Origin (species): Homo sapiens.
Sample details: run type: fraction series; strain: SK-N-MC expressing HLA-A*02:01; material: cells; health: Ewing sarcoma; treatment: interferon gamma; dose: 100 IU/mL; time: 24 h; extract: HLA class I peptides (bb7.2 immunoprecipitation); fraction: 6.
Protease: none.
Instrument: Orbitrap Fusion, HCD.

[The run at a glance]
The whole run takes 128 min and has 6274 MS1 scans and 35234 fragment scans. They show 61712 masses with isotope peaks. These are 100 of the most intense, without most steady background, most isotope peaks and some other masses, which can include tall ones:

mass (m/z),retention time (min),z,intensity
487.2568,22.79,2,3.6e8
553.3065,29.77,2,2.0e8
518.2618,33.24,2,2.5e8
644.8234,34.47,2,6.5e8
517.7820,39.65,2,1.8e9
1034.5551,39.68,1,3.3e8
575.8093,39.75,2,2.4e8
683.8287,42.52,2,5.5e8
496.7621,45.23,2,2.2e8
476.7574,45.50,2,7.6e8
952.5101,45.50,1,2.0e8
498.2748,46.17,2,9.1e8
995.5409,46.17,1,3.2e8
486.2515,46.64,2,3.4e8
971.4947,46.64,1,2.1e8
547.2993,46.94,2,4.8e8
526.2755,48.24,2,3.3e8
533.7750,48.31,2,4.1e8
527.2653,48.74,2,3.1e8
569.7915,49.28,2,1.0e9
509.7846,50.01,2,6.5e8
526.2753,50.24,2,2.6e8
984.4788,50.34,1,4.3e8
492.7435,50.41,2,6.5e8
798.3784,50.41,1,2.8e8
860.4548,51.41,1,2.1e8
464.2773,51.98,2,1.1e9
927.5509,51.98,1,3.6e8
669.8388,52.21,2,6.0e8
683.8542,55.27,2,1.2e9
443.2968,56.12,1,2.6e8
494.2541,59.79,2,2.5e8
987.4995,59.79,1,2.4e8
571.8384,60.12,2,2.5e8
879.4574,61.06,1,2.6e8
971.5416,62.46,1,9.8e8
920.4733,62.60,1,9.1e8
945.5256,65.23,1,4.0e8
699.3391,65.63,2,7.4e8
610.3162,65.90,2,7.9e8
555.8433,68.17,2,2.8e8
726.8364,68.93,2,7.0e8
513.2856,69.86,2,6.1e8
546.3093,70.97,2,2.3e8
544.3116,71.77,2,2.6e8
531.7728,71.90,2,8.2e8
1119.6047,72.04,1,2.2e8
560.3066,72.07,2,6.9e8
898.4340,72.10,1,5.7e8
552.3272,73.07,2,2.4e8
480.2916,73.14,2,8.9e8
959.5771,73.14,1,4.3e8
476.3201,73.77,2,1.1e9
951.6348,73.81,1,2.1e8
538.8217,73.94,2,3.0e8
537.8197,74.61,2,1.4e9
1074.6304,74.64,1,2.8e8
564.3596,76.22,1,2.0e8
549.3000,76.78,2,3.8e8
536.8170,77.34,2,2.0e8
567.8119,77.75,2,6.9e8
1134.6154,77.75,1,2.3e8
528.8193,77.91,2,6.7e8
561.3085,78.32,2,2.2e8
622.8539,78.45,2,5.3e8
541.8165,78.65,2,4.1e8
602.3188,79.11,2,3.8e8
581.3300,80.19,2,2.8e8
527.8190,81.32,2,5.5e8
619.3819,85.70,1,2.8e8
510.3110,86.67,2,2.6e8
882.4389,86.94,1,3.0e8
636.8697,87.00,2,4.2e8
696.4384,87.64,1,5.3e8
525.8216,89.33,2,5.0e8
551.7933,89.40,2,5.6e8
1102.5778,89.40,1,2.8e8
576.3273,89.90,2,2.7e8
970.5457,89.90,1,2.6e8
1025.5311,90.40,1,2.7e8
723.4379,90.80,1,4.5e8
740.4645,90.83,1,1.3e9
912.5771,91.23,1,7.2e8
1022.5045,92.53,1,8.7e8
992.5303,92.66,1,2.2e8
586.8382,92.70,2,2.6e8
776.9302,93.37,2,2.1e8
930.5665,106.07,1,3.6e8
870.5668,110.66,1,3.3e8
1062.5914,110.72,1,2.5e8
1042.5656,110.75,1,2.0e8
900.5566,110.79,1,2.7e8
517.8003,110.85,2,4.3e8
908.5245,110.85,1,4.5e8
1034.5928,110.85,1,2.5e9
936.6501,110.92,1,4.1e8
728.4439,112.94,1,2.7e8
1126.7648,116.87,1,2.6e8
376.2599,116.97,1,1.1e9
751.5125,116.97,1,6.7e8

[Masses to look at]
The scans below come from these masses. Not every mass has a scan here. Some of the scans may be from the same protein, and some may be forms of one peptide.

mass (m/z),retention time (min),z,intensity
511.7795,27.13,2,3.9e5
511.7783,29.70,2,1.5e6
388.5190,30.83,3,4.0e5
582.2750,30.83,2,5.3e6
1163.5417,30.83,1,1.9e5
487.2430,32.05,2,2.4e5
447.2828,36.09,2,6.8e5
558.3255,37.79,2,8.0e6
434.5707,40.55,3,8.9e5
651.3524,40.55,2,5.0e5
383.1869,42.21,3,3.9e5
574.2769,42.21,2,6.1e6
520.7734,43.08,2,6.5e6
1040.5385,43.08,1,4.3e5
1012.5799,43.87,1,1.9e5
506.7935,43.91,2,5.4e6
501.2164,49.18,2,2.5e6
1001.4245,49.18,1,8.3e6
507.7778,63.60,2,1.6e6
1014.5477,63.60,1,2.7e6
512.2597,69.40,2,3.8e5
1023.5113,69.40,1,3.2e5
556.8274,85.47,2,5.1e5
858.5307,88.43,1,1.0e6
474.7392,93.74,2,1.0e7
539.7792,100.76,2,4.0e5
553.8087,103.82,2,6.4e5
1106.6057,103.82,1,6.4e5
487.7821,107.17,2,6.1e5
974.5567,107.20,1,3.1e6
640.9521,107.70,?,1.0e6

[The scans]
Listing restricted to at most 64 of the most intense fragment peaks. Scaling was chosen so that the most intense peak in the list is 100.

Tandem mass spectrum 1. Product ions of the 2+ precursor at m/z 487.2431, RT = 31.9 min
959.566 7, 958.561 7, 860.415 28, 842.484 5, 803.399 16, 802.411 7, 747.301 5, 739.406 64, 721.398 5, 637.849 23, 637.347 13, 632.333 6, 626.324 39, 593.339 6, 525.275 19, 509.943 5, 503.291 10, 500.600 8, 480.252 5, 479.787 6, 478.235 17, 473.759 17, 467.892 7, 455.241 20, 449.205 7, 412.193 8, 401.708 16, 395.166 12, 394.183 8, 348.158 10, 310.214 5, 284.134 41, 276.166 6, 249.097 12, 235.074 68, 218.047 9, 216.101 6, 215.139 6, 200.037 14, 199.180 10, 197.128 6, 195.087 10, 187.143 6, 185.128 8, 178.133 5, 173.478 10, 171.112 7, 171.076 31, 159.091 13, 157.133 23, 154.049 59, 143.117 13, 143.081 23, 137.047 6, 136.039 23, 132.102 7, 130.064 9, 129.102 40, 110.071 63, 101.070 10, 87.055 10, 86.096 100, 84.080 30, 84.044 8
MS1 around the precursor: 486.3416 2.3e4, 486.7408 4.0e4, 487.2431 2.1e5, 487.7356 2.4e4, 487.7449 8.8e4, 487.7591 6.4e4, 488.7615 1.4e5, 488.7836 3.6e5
Best candidate: SM(+15.99)LTLQHGA
Estimated probability: 99%
Fragment annotation:
284.134: y3 +HGA
412.193: y4 +Q
525.275: y5 +L
626.324: y6 +T
739.406: y7 +L
235.074: b2 +SM(+15.99)
348.158: b3 +L
449.205: b4 +T
394.183: y4-H2O
395.166: y4-NH3
721.398: y7-H2O
171.076: b2-CH4SO
455.241: prec-CH4SO^2+
478.235: prec-H2O^2+
187.143: internal-LT-CO
195.087: internal-HG
197.128: internal-LT-H2O
215.139: internal-LT
480.252: internal-TLQH
84.044: imm. Q-NH3
86.096: imm. L/I
101.070: imm. Q
110.071: imm. H

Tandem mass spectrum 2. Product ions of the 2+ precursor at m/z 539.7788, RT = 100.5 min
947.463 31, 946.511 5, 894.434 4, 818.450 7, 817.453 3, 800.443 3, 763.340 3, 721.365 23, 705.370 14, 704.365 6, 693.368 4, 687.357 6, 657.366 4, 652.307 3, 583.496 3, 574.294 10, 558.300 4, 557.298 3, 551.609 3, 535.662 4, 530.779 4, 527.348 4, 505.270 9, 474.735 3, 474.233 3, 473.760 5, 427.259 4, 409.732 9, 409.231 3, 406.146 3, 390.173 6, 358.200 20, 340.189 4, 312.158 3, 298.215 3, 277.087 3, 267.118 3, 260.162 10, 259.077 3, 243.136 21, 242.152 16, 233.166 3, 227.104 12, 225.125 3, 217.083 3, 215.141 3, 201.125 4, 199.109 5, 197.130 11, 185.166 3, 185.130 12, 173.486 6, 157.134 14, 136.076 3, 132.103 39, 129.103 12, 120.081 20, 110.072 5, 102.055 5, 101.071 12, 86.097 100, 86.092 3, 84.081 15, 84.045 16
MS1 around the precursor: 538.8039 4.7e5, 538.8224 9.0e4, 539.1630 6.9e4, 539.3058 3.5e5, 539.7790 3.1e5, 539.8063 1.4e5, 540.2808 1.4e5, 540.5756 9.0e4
Best candidate: ALLEM(+15.99)FPEI
Estimated probability: 99%
Fragment annotation:
132.103: y1 +I
358.200: y3 +PE
505.270: y4 +F
652.307: y5 +M(+15.99)
894.434: y7 +LE
185.130: b2 +AL
298.215: b3 +L
427.259: b4 +E
574.294: b5 +M(+15.99)
721.365: b6 +F
947.463: b8 +PE
243.136: y2-H2O
340.189: y3-H2O
763.340: y6-H2O
657.366: b6-CH4SO
157.134: a2
693.368: a6
530.779: prec-H2O^2+
199.109: internal-PE-CO
227.104: internal-PE
259.077: internal-EM(+15.99)-H2O
277.087: internal-EM(+15.99)
390.173: internal-LEM(+15.99)
84.045: imm. E-H2O
86.097: imm. L/I
102.055: imm. E
120.081: imm. F

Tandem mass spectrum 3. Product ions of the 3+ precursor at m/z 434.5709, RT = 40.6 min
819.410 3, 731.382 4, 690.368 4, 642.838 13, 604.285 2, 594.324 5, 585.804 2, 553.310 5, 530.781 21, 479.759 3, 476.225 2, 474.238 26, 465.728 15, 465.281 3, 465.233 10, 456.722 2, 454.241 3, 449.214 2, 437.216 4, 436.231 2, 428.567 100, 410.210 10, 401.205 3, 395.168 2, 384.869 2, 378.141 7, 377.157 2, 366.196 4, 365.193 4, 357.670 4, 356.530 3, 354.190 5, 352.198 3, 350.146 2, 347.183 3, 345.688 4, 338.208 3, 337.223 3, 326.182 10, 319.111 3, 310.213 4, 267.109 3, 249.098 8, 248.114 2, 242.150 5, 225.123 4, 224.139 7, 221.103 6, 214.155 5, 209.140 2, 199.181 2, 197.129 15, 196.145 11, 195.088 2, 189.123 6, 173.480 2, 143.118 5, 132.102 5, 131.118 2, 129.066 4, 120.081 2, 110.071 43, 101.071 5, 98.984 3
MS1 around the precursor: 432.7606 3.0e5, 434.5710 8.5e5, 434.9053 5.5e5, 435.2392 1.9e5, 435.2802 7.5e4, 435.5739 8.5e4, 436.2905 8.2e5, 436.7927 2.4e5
Best candidate: QLIQEHVQHGL
Estimated probability: 99%
Fragment annotation:
132.102: y1 +L
189.123: y2 +G
326.182: y3 +H
454.241: y4 +Q
553.310: y5 +V
690.368: y6 +H
345.688: y6^2+
819.410: y7 +E
410.210: y7^2+
474.238: y8^2+ +Q
530.781: y9^2+ +I
354.190: y9^3+
242.150: b2 +QL
585.804: b10^2+
436.231: y4-H2O
437.216: y4-NH3
401.205: y7-H2O^2+
465.233: y8-H2O^2+
465.728: y8-NH3^2+
224.139: b2-H2O
225.123: b2-NH3
337.223: b3-H2O
338.208: b3-NH3
465.281: b4-H2O
594.324: b5-H2O
731.382: b6-H2O
366.196: b6-H2O^2+
479.759: b8-H2O^2+
101.071: a1
214.155: a2
428.567: prec-H2O^3+
195.088: internal-HG
249.098: internal-EH-H2O
267.109: internal-EH
365.193: internal-HVQ
377.157: internal-QEH-H2O
395.168: internal-QEH
110.071: imm. H

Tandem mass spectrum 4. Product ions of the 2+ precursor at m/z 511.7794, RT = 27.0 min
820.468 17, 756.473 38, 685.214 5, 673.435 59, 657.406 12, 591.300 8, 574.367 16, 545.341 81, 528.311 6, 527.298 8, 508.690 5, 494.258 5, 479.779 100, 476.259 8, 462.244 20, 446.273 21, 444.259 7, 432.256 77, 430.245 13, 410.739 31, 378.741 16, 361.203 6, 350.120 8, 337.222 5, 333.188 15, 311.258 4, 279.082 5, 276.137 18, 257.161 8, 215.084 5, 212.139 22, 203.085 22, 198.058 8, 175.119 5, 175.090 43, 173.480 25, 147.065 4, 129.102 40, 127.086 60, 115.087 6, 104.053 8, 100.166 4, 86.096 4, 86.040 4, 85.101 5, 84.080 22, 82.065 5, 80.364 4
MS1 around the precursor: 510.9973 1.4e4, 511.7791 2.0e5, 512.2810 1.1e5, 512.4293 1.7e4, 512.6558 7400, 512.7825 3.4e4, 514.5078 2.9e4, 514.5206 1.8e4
Best candidate: AMM(+15.99)KIGTRV
Estimated probability: 99%
Fragment annotation:
432.256: y4
545.341: y5 +I
673.435: y6 +K
337.222: y6^2+
820.468: y7 +M(+15.99)
410.739: y7^2+
476.259: y8^2+ +M
203.085: b2 +AM
350.120: b3 +M(+15.99)
591.300: b5 +KI
257.161: y2-NH3
528.311: y5-NH3
756.473: y7-CH4SO
378.741: y7-CH4SO^2+
444.259: y8-CH4SO^2+
527.298: b5-CH4SO
175.090: a2
479.779: prec-CH4SO^2+
276.137: internal-M(+15.99)K
279.082: internal-MM(+15.99)
84.080: imm. K-NH3
86.096: imm. L/I
104.053: imm. M

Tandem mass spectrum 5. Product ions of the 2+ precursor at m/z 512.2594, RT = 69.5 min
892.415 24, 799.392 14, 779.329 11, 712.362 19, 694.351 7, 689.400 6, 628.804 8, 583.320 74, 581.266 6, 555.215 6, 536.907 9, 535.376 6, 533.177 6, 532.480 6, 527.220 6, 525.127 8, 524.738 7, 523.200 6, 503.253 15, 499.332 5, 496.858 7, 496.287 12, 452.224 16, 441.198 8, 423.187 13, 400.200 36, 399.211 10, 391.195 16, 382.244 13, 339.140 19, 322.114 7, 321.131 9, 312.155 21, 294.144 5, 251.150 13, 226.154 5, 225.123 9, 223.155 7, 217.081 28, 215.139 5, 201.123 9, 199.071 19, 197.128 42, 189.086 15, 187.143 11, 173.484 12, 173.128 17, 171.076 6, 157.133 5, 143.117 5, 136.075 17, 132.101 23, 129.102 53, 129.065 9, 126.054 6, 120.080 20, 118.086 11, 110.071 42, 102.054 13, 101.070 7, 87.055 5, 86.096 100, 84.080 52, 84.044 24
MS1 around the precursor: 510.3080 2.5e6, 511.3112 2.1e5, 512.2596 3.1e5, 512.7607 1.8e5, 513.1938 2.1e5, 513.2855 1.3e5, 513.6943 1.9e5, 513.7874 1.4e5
Best candidate: (-17.03)-QISESNHLI
Estimated probability: 99%
Fragment annotation:
132.101: y1 +I
382.244: y3 +HL
496.287: y4 +N
583.320: y5 +S
712.362: y6 +E
799.392: y7 +S
400.200: y7^2+
225.123: b2 +(-17.03)-QI
312.155: b3 +S
441.198: b4 +E
779.329: b7 +SNH
892.415: b8 +L
694.351: y6-H2O
391.195: y7-H2O^2+
294.144: b3-H2O
423.187: b4-H2O
84.044: a1
197.128: a2
503.253: prec-H2O^2+
173.128: internal-IS-CO
189.086: internal-SE-CO
199.071: internal-SE-H2O
201.123: internal-IS
217.081: internal-SE
223.155: internal-HL-CO
251.150: internal-HL
321.131: internal-SNH-H2O
339.140: internal-SNH
452.224: internal-SNHL
86.096: imm. L/I
87.055: imm. N
101.070: imm. Q
102.054: imm. E
110.071: imm. H

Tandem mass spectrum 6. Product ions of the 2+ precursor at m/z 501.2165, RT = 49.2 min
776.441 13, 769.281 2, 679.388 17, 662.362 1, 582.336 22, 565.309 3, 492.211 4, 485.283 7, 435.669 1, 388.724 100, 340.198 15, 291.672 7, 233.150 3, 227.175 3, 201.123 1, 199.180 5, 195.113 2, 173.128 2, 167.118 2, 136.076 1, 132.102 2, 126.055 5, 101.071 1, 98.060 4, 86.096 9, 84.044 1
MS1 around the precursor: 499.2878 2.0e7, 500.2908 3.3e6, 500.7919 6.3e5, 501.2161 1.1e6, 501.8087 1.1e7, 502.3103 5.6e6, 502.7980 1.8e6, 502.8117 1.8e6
Best candidate: SM(+15.99)GDYAQTL
Estimated probability: 90%
Fragment annotation:
132.102: y1 +L
233.150: y2 +T
769.281: b7
492.211: prec-H2O^2+
84.044: imm. Q-NH3
86.096: imm. L/I
101.071: imm. Q
136.076: imm. Y

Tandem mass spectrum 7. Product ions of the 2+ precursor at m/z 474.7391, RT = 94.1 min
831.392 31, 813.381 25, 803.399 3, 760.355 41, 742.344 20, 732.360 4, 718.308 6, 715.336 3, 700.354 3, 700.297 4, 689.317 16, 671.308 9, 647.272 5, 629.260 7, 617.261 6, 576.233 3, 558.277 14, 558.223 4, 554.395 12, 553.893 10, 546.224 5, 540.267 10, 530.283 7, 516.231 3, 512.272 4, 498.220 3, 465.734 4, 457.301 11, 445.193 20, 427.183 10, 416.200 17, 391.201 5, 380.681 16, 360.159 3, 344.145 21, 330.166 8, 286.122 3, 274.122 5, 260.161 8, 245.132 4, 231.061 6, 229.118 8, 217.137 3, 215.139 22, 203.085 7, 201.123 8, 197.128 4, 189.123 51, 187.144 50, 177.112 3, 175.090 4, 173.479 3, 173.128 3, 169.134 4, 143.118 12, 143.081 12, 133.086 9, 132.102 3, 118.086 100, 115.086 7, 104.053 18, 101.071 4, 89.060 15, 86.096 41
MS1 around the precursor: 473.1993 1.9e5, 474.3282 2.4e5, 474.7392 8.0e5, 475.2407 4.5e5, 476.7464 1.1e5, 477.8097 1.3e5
Best candidate: TLDDIMAAV
Estimated probability: 99%
Fragment annotation:
118.086: y1 +V
189.123: y2 +A
260.161: y3 +A
391.201: y4 +M
215.139: b2 +TL
330.166: b3 +D
445.193: b4 +D
558.277: b5 +I
689.317: b6 +M
760.355: b7 +A
831.392: b8 +A
197.128: b2-H2O
427.183: b4-H2O
540.267: b5-H2O
671.308: b6-H2O
742.344: b7-H2O
813.381: b8-H2O
187.144: a2
530.283: a5
732.360: a7
803.399: a8
465.734: prec-H2O^2+
115.086: internal-AA-CO
143.081: internal-AA
175.090: internal-MA-CO
201.123: internal-LD-CO
203.085: internal-MA
217.137: internal-IM-CO
229.118: internal-LD
231.061: internal-DD
245.132: internal-IM
274.122: internal-MAA
344.145: internal-LDD
360.159: internal-DIM
86.096: imm. L/I
104.053: imm. M

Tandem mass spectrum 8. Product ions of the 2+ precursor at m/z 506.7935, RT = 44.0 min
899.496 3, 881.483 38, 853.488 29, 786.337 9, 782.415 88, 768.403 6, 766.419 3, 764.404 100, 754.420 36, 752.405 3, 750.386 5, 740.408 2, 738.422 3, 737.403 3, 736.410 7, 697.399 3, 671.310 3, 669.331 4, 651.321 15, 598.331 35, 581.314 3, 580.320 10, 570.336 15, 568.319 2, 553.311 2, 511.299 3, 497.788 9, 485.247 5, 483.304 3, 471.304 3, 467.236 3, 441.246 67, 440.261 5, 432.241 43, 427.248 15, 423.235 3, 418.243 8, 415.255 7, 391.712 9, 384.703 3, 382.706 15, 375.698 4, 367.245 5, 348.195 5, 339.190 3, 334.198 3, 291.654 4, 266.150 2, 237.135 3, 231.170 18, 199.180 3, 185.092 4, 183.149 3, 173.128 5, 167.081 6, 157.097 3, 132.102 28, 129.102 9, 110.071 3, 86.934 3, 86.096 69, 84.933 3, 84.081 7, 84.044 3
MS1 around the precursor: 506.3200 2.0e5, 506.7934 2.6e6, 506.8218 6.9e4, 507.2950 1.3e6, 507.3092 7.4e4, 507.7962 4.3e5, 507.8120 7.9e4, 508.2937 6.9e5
Best candidate: LPRGSSPSVL
Estimated probability: 99%
Fragment annotation:
132.102: y1 +L
231.170: y2 +V
415.255: y4 +PS
899.496: y9
367.245: b3 +LPR
511.299: b5 +GS
598.331: b6 +S
348.195: b7^2+ +P
782.415: b8 +S
391.712: b8^2+
881.483: b9 +V
441.246: b9^2+
580.320: b6-H2O
339.190: b7-H2O^2+
764.404: b8-H2O
382.706: b8-H2O^2+
432.241: b9-H2O^2+
183.149: a2
483.304: a5
570.336: a6
754.420: a8
853.488: a9
497.788: prec-H2O^2+
157.097: internal-SP-CO
167.081: internal-SP-H2O
185.092: internal-SP
485.247: internal-PRGSS
86.096: imm. L/I

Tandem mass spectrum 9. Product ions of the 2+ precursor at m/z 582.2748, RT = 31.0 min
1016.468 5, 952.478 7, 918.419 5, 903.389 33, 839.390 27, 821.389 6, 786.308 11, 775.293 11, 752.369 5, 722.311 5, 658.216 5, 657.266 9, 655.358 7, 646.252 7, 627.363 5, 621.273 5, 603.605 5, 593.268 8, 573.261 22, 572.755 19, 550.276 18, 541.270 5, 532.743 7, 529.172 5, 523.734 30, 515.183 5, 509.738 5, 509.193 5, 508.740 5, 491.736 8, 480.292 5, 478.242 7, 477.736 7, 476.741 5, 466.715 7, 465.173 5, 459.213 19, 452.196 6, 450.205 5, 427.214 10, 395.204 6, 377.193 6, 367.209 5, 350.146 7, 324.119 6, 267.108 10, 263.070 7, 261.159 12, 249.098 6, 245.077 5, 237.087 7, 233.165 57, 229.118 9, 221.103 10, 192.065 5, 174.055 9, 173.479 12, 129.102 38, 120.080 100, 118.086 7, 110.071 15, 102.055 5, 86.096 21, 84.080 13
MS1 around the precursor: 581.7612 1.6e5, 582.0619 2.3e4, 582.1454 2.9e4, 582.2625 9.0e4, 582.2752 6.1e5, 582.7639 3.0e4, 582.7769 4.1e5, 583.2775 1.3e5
Best candidate: FLKEHM(+15.99)DEV
Estimated probability: 99%
Fragment annotation:
118.086: y1 +V
509.193: y4 +M(+15.99)DE
646.252: y5 +H
775.293: y6 +E
903.389: y7 +K
452.196: y7^2+
1016.468: y8 +L
508.740: y8^2+
261.159: b2 +FL
655.358: b5 +KEH
459.213: b7^2+ +M(+15.99)D
523.734: b8^2+ +E
229.118: y2-H2O
839.390: y7-CH4SO
952.478: y8-CH4SO
476.741: y8-CH4SO^2+
450.205: b7-H2O^2+
233.165: a2
627.363: a5
550.276: prec-CH4SO^2+
245.077: internal-DE
249.098: internal-EH-H2O
263.070: internal-M(+15.99)D
267.108: internal-EH
377.193: internal-KEH-H2O
395.204: internal-KEH
529.172: internal-EHM(+15.99)D
84.080: imm. K-NH3
86.096: imm. L/I
102.055: imm. E
110.071: imm. H
120.080: imm. F

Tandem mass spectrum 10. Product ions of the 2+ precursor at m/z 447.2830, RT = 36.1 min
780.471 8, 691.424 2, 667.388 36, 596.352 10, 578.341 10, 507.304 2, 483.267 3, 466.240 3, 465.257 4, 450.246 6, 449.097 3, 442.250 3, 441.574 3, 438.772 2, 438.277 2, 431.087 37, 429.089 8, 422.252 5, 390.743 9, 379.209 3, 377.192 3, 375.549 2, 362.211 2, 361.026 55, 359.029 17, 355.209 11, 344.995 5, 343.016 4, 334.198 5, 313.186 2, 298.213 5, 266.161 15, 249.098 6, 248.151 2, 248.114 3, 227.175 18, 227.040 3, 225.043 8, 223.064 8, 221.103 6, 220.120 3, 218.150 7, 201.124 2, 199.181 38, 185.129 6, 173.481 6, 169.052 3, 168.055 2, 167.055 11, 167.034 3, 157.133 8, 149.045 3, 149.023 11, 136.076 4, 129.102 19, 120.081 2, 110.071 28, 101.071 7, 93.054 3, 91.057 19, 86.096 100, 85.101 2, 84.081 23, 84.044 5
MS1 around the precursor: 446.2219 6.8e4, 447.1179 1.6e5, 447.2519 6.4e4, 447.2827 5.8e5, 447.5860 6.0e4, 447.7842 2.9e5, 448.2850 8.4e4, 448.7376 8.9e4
Best candidate: LLALQHKA
Estimated probability: 99%
Fragment annotation:
218.150: y2 +KA
355.209: y3 +H
483.267: y4 +Q
596.352: y5 +L
667.388: y6 +A
334.198: y6^2+
780.471: y7 +L
390.743: y7^2+
227.175: b2 +LL
298.213: b3 +A
201.124: y2-NH3
465.257: y4-H2O
466.240: y4-NH3
199.181: a2
438.277: prec-H2O^2+
438.772: prec-NH3^2+
157.133: internal-LA-CO
185.129: internal-LA
266.161: internal-HK
313.186: internal-ALQ
379.209: internal-LQH
450.246: internal-ALQH
507.304: internal-LQHK
84.044: imm. Q-NH3
84.081: imm. K-NH3
86.096: imm. L/I
101.071: imm. Q
110.071: imm. H

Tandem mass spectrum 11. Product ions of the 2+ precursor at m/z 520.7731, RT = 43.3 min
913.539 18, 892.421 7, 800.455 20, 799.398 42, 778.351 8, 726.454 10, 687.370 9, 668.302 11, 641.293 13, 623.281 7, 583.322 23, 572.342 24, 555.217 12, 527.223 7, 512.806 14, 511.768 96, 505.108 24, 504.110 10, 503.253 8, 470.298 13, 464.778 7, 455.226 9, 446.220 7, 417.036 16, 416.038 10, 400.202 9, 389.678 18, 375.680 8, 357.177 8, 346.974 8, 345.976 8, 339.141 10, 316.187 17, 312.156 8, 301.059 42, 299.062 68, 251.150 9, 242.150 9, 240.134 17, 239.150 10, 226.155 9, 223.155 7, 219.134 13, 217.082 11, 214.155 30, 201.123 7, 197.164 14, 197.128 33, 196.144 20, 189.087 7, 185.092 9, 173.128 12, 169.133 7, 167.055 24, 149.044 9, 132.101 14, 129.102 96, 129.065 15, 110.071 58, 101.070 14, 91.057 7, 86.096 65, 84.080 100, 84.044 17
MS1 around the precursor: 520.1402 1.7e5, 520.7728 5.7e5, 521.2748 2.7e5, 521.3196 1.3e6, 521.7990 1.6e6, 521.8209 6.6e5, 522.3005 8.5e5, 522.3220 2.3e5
Relative to scan 5, the neutral mass is about 17.03 Da heavier. Recurring here: scan 5's y1, y5, y7 and y7^2+. Moved by the same mass: that scan's b2 to 242.150.
Best candidate: QISESNHLI
Estimated probability: 90%
Fragment annotation:
132.101: y1 +I
583.322: y5
799.398: y7 +SE
400.202: y7^2+
242.150: b2 +QI
455.226: b8^2+
240.134: y4-NH3^2+
312.156: b3-NH3
641.293: b6-H2O
778.351: b7-H2O
389.678: b7-H2O^2+
892.421: b8-NH3
446.220: b8-H2O^2+
101.070: a1
214.155: a2
511.768: prec-H2O^2+
339.141: internal-SNH
84.044: imm. E-H2O
86.096: imm. L/I
110.071: imm. H
Another precursor seems to contribute: KLLDQKPSL/2 at m/z 521.32, with y2 219.134, y3 316.187, b4 470.298, y5 572.342, y6 687.370, b6 726.454, y7 800.455, y8 913.539

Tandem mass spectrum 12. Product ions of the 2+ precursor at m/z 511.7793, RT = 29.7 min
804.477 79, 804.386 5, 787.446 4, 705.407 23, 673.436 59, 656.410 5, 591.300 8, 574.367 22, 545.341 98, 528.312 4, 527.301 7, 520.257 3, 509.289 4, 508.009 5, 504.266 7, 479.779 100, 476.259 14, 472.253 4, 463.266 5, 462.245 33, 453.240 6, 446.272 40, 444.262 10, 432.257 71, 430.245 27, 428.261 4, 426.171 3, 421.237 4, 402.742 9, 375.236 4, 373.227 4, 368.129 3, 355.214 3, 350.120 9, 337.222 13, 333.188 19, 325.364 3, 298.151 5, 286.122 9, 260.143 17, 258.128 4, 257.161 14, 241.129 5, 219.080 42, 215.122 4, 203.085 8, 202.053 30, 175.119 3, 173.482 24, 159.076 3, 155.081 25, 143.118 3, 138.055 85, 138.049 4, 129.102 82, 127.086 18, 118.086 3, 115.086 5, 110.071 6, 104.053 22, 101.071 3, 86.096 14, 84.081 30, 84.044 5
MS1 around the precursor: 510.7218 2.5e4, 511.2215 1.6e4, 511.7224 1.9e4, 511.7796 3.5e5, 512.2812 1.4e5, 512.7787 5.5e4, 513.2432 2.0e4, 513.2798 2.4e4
Same precursor as scan 4, but 3 min later. A modification may sit on another residue here, which would move the fragments between the two sites. Shared peaks include that scan's b3, b5, y4, y5, y6, y6^2+ and y8^2+.
Best candidate: AM(+15.99)MKIGTRV
Estimated probability: 99%
Fragment annotation:
118.086: y1 +V
375.236: y3 +TR
432.257: y4 +G
545.341: y5 +I
673.436: y6 +K
337.222: y6^2+
804.477: y7 +M
402.742: y7^2+
476.259: y8^2+ +M(+15.99)
219.080: b2 +AM(+15.99)
350.120: b3 +M
591.300: b5 +KI
453.240: b8^2+ +GTR
257.161: y2-NH3
528.312: y5-NH3
656.410: y6-NH3
787.446: y7-NH3
444.262: y8-CH4SO^2+
155.081: b2-CH4SO
286.122: b3-CH4SO
527.301: b5-CH4SO
479.779: prec-CH4SO^2+
373.227: internal-MKI
428.261: internal-IGTR
430.245: internal-MKIG
84.081: imm. K-NH3
86.096: imm. L/I
104.053: imm. M

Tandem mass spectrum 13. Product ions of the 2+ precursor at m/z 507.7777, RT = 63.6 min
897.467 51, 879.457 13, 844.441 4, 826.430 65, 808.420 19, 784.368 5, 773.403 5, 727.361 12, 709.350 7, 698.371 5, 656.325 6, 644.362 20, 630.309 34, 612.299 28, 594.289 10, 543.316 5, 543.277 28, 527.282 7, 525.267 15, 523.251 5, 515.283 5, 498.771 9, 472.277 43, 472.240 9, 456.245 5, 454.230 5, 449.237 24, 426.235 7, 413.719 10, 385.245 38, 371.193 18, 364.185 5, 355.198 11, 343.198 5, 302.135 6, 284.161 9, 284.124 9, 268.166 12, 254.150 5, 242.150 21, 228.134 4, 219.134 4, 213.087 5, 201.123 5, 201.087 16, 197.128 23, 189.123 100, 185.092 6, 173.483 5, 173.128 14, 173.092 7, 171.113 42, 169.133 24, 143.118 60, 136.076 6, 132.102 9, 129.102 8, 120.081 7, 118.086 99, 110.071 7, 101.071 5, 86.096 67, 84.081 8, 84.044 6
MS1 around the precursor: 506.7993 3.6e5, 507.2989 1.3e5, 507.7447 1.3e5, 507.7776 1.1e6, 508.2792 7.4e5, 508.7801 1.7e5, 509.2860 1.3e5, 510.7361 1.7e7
Best candidate: GLAETASPVAV
Estimated probability: 99%
Fragment annotation:
118.086: y1 +V
189.123: y2 +A
385.245: y4 +PV
472.277: y5 +S
543.316: y6 +A
644.362: y7 +T
773.403: y8 +E
844.441: y9 +A
171.113: b2 +GL
242.150: b3 +A
371.193: b4 +E
472.240: b5 +T
543.277: b6 +A
630.309: b7 +S
727.361: b8 +P
826.430: b9 +V
897.467: b10 +A
454.230: b5-H2O
525.267: b6-H2O
612.299: b7-H2O
709.350: b8-H2O
808.420: b9-H2O
879.457: b10-H2O
143.118: a2
343.198: a4
515.283: a6
498.771: prec-H2O^2+
169.133: internal-PV-CO
173.092: internal-TA
185.092: internal-SP
197.128: internal-PV
201.087: internal-AE
268.166: internal-PVA
284.124: internal-AET-H2O
284.161: internal-SPV
302.135: internal-AET
355.198: internal-ASPV
84.044: imm. E-H2O
86.096: imm. L/I

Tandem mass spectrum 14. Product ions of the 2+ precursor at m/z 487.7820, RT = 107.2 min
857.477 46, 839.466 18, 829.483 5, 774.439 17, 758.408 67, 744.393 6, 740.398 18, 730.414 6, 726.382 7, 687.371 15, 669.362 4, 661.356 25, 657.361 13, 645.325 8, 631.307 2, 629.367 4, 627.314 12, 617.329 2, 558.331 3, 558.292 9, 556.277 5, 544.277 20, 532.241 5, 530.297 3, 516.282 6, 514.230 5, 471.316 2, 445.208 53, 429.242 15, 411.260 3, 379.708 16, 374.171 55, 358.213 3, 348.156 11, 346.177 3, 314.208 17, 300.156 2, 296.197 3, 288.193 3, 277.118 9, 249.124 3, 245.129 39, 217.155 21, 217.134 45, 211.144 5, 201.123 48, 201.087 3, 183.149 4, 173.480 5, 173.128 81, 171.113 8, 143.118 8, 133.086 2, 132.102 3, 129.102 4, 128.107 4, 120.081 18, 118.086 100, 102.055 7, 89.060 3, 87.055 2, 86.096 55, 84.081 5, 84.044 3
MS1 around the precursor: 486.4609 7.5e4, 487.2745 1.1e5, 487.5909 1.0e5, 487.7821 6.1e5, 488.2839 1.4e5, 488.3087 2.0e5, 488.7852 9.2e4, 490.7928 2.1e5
Best candidate: SILPFEAVV
Estimated probability: 98%
Fragment annotation:
118.086: y1 +V
217.155: y2 +V
288.193: y3 +A
661.356: y6 +PFE
774.439: y7 +L
201.123: b2 +SI
314.208: b3 +L
411.260: b4 +P
558.331: b5 +F
687.371: b6 +E
758.408: b7 +A
857.477: b8 +V
296.197: b3-H2O
669.362: b6-H2O
740.398: b7-H2O
839.466: b8-H2O
173.128: a2
730.414: a7
829.483: a8
143.118: internal-AV-CO
171.113: internal-AV
183.149: internal-LP-CO
201.087: internal-EA
211.144: internal-LP
217.134: internal-PF-CO
245.129: internal-PF
249.124: internal-FE-CO
277.118: internal-FE
300.156: internal-EAV
348.156: internal-FEA
358.213: internal-LPF
374.171: internal-PFE
445.208: internal-PFEA
544.277: internal-PFEAV
84.044: imm. E-H2O
86.096: imm. L/I
102.055: imm. E
120.081: imm. F

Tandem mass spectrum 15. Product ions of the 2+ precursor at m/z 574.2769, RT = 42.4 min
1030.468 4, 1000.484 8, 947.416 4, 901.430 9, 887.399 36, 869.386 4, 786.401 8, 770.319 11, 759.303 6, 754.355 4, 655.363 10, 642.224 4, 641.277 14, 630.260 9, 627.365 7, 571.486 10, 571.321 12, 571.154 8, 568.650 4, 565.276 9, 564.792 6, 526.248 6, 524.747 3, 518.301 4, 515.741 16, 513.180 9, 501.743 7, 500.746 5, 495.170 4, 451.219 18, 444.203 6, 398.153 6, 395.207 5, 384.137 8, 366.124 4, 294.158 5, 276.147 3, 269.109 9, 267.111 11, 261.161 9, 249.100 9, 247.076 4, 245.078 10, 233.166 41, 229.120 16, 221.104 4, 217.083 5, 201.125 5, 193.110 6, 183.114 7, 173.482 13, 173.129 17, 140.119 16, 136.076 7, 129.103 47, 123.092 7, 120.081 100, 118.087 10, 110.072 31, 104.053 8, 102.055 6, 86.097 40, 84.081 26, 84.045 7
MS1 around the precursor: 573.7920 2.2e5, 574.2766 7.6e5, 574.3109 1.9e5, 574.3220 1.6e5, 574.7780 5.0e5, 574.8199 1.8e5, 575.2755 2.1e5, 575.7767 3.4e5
Against scan 9, this peptide measures about 16.00 Da lighter. Recurring here: scan 9's b2, b5 and y1. Moved by the same mass, divided by the ion's charge: scan 9's b7^2+ to 451.219, b8^2+ to 515.741, y5 to 630.260, y6 to 759.303, y7 to 887.399.
Best candidate: FLKEHMDEV
Estimated probability: 99%
Fragment annotation:
118.087: y1 +V
630.260: y5
759.303: y6 +E
887.399: y7 +K
444.203: y7^2+
1000.484: y8 +L
500.746: y8^2+
261.161: b2 +FL
518.301: b4 +KE
655.363: b5 +H
786.401: b6 +M
901.430: b7 +D
451.219: b7^2+
1030.468: b8 +E
515.741: b8^2+
229.120: y2-H2O
869.386: y7-H2O
233.166: a2
627.365: a5
565.276: prec-H2O^2+
217.083: internal-DE-CO
245.078: internal-DE
247.076: internal-MD
249.100: internal-EH-H2O
267.111: internal-EH
269.109: internal-HM
384.137: internal-HMD
395.207: internal-KEH
398.153: internal-EHM
513.180: internal-EHMD
526.248: internal-KEHM
84.045: imm. E-H2O
84.081: imm. K-NH3
86.097: imm. L/I
102.055: imm. E
104.053: imm. M
110.072: imm. H
120.081: imm. F

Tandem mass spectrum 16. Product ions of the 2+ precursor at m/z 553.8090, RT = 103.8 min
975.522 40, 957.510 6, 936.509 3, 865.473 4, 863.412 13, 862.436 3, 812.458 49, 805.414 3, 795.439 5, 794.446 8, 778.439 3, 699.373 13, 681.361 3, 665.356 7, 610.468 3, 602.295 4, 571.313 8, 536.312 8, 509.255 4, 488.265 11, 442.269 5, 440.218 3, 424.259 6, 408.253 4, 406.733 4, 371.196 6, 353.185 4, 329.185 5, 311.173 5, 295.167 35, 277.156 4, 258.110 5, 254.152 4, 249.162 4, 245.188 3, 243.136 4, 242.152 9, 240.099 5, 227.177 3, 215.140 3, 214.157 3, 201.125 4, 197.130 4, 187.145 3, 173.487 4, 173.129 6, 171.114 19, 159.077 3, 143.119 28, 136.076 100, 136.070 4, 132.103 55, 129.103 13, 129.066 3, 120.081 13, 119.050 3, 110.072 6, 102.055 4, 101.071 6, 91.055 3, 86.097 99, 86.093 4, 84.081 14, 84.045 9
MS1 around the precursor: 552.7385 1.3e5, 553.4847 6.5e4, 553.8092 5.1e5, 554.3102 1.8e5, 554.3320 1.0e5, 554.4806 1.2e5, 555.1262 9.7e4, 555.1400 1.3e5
Best candidate: GLASLEQLYL
Estimated probability: 99%
Fragment annotation:
132.103: y1 +L
295.167: y2 +Y
408.253: y3 +L
536.312: y4 +Q
665.356: y5 +E
778.439: y6 +L
865.473: y7 +S
936.509: y8 +A
171.114: b2 +GL
242.152: b3 +A
329.185: b4 +S
442.269: b5 +L
571.313: b6 +E
699.373: b7 +Q
812.458: b8 +L
975.522: b9 +Y
277.156: y2-H2O
311.173: b4-H2O
424.259: b5-H2O
681.361: b7-H2O
794.446: b8-H2O
957.510: b9-H2O
143.119: a2
214.157: a3
159.077: internal-AS
173.129: internal-SL-CO
201.125: internal-SL
215.140: internal-LE-CO
240.099: internal-EQ-H2O
243.136: internal-LE
258.110: internal-EQ
353.185: internal-LEQ-H2O
371.196: internal-LEQ
84.045: imm. E-H2O
86.097: imm. L/I
101.071: imm. Q
102.055: imm. E
136.076: imm. Y

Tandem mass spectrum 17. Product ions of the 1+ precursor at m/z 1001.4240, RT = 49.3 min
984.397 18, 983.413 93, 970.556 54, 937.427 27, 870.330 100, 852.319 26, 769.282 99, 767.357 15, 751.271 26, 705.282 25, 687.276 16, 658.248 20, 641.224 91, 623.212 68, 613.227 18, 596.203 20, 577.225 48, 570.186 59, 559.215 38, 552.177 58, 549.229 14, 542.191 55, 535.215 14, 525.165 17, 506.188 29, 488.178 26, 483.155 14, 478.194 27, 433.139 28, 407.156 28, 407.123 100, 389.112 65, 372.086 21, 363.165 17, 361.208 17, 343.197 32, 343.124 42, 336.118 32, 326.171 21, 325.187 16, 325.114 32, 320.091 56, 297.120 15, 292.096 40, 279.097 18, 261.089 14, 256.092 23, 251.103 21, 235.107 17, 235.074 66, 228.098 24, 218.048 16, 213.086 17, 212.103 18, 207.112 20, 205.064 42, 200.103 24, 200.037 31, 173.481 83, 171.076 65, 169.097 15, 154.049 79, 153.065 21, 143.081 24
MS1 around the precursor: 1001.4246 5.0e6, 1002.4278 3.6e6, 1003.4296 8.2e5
Best candidate: SM(+15.99)GDYAQTL
Estimated probability: 99%
Fragment annotation:
361.208: y3 +QTL
767.357: y7
235.074: b2 +SM(+15.99)
292.096: b3 +G
407.123: b4 +D
570.186: b5 +Y
641.224: b6 +A
769.282: b7 +Q
870.330: b8 +T
343.197: y3-H2O
171.076: b2-CH4SO
228.098: b3-CH4SO
343.124: b4-CH4SO
389.112: b4-H2O
506.188: b5-CH4SO
552.177: b5-H2O
577.225: b6-CH4SO
623.212: b6-H2O
705.282: b7-CH4SO
751.271: b7-H2O
852.319: b8-H2O
542.191: a5
613.227: a6
937.427: prec-CH4SO
983.413: prec-H2O
984.397: prec-NH3
200.103: internal-AQ
205.064: internal-M(+15.99)G
207.112: internal-YA-CO
235.107: internal-YA
251.103: internal-DY-CO
279.097: internal-DY
320.091: internal-M(+15.99)GD
336.118: internal-GDY
363.165: internal-YAQ
407.156: internal-GDYA
478.194: internal-DYAQ
483.155: internal-M(+15.99)GDY

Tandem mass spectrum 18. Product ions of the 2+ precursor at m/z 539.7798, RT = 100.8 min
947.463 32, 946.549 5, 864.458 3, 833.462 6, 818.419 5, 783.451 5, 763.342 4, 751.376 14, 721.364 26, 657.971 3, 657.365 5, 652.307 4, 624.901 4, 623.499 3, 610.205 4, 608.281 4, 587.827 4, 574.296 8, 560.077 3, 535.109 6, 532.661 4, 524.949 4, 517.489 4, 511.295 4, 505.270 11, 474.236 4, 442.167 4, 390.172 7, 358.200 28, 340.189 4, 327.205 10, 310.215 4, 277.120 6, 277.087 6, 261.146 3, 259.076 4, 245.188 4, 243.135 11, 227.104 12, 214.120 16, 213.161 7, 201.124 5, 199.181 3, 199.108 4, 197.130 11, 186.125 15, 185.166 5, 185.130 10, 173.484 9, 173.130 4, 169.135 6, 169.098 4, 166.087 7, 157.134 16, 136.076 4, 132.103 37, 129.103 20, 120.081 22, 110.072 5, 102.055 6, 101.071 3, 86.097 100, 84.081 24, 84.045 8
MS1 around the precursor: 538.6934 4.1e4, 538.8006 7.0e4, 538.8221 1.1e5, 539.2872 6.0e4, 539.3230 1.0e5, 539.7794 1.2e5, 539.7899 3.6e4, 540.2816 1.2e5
The same precursor as scan 2 and at about the same time. Recurring here: scan 2's b2, b5, b6, b8, y1, y3, y4 and y5.
Best candidate: ALLEM(+15.99)FPEI
Estimated probability: 99%
Fragment annotation:
132.103: y1 +I
261.146: y2 +E
358.200: y3 +P
505.270: y4 +F
652.307: y5 +M(+15.99)
185.130: b2 +AL
574.296: b5 +LEM(+15.99)
721.364: b6 +F
818.419: b7 +P
947.463: b8 +E
243.135: y2-H2O
340.189: y3-H2O
763.342: y6-H2O
657.365: b6-CH4SO
157.134: a2
199.108: internal-PE-CO
227.104: internal-PE
259.076: internal-EM(+15.99)-H2O
277.087: internal-EM(+15.99)
390.172: internal-LEM(+15.99)
84.045: imm. E-H2O
86.097: imm. L/I
102.055: imm. E
120.081: imm. F

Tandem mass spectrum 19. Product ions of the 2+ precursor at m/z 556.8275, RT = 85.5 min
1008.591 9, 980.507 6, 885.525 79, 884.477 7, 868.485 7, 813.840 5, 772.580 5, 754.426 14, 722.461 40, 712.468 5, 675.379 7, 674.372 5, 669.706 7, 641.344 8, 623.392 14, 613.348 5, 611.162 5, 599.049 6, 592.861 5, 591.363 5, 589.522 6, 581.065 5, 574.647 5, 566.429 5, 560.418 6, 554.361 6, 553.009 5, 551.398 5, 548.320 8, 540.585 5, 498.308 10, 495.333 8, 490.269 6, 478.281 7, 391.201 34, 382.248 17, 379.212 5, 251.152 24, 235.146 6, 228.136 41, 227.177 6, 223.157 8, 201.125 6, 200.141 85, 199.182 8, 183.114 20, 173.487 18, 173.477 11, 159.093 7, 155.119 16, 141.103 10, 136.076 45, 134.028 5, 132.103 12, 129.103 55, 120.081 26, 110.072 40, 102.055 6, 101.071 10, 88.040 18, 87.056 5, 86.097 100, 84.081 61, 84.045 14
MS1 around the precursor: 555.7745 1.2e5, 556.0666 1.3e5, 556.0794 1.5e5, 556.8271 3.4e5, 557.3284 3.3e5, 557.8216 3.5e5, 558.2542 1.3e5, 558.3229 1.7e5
Best candidate: NLYVQIHLL
Estimated probability: 99%
Fragment annotation:
132.103: y1 +L
382.248: y3 +HL
495.333: y4 +I
623.392: y5 +Q
722.461: y6 +V
885.525: y7 +Y
228.136: b2 +NL
391.201: b3 +Y
490.269: b4 +V
227.177: y2-H2O
87.056: a1
200.141: a2
548.320: prec-NH3^2+
223.157: internal-IH-CO
251.152: internal-IH
379.212: internal-QIH
478.281: internal-VQIH
84.045: imm. Q-NH3
86.097: imm. L/I
101.071: imm. Q
110.072: imm. H
136.076: imm. Y

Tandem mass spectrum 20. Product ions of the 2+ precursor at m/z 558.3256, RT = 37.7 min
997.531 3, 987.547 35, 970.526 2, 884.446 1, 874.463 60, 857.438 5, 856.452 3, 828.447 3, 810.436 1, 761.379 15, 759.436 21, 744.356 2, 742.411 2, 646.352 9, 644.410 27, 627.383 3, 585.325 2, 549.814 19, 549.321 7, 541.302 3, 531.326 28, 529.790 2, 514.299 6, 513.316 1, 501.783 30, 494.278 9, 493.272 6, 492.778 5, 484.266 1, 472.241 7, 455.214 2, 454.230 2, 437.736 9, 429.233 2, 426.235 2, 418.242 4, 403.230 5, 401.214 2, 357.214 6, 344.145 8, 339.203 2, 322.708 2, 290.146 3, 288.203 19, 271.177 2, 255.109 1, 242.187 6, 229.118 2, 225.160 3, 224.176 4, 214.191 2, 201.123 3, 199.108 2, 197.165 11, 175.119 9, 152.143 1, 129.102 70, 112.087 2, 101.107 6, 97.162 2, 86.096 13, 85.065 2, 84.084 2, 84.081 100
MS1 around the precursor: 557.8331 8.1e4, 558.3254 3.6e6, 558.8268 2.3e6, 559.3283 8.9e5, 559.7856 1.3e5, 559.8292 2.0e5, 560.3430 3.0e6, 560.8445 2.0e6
Best candidate: KLDDIKDRI
Estimated probability: 99%
Fragment annotation:
288.203: y2 +RI
403.230: y3 +D
531.326: y4 +K
644.410: y5 +I
322.708: y5^2+
759.436: y6 +D
874.463: y7 +D
437.736: y7^2+
987.547: y8 +L
494.278: y8^2+
242.187: b2 +KL
357.214: b3 +D
472.241: b4 +D
585.325: b5 +I
828.447: b7 +KD
492.778: b8^2+ +R
271.177: y2-NH3
513.316: y4-H2O
514.299: y4-NH3
627.383: y5-NH3
742.411: y6-NH3
856.452: y7-H2O
857.438: y7-NH3
970.526: y8-NH3
224.176: b2-H2O
225.160: b2-NH3
339.203: b3-H2O
454.230: b4-H2O
455.214: b4-NH3
810.436: b7-H2O
484.266: b8-NH3^2+
101.107: a1
214.191: a2
549.321: prec-H2O^2+
549.814: prec-NH3^2+
201.123: internal-LD-CO
229.118: internal-LD
344.145: internal-LDD
84.081: imm. K-NH3
86.096: imm. L/I
112.087: imm. R-NH3

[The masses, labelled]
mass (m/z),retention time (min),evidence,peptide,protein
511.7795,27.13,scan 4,AMM(+15.99)KIGTRV,HERC2 (or a close relative)
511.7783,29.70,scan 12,AM(+15.99)MKIGTRV,HERC2 (or a close relative)
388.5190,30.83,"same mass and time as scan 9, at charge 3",FLKEHM(+15.99)DEV,PCM1
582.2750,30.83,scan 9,FLKEHM(+15.99)DEV,PCM1
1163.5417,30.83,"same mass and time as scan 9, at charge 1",FLKEHM(+15.99)DEV,PCM1
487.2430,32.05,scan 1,SM(+15.99)LTLQHGA,HERC2
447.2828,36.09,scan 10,LLALQHKA,PCM1
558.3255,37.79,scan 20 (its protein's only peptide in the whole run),KLDDIKDRI,PKN2 (rests on one peptide)
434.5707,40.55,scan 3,QLIQEHVQHGL,PXDN
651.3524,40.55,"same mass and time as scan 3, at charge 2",QLIQEHVQHGL,PXDN
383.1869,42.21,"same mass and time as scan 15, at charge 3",FLKEHMDEV,PCM1
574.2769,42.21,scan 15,FLKEHMDEV,PCM1
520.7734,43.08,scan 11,QISESNHLI,EXOC1
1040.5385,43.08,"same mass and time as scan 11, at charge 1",QISESNHLI,EXOC1
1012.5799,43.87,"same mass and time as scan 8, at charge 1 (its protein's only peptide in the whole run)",LPRGSSPSVL,TGIF2 (rests on one peptide)
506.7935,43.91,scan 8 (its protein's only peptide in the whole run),LPRGSSPSVL,TGIF2 (rests on one peptide)
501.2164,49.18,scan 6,SM(+15.99)GDYAQTL,TMEM209
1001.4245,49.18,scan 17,SM(+15.99)GDYAQTL,TMEM209
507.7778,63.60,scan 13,GLAETASPVAV,PCM1
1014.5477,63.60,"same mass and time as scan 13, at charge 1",GLAETASPVAV,PCM1
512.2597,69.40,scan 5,(-17.03)-QISESNHLI,EXOC1
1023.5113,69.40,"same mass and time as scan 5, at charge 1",(-17.03)-QISESNHLI,EXOC1
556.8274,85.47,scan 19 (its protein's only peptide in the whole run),NLYVQIHLL,SPG21 (rests on one peptide)
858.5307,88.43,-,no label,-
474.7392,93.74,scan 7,TLDDIMAAV,ANKRD17
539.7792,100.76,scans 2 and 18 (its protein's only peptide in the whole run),ALLEM(+15.99)FPEI,TXNDC16 (rests on one peptide)
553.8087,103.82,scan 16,GLASLEQLYL,PXDN
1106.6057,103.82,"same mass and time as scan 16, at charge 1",GLASLEQLYL,PXDN
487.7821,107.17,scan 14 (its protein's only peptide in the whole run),SILPFEAVV,RDH10 (rests on one peptide)
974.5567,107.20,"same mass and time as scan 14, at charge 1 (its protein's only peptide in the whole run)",SILPFEAVV,RDH10 (rests on one peptide)
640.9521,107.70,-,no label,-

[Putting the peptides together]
- Scans 1, 4 and 12: 2 peptides of E3 ubiquitin-protein ligase HERC2 (HERC2, O95714). These scans cover residues 1791-1799 and 1865-1873 of its 4834 residues. 1 of the peptides could also come from a close relative.
- Scans 3 and 16: 2 peptides of Peroxidasin homolog (PXDN, Q92626). These scans cover residues 132-141 and 684-694 of its 1479 residues.
- Scans 9, 10, 13 and 15: 3 peptides of Pericentriolar material 1 protein (PCM1, Q15154). These scans cover residues 303-310, 855-865 and 1607-1615 of its 2024 residues.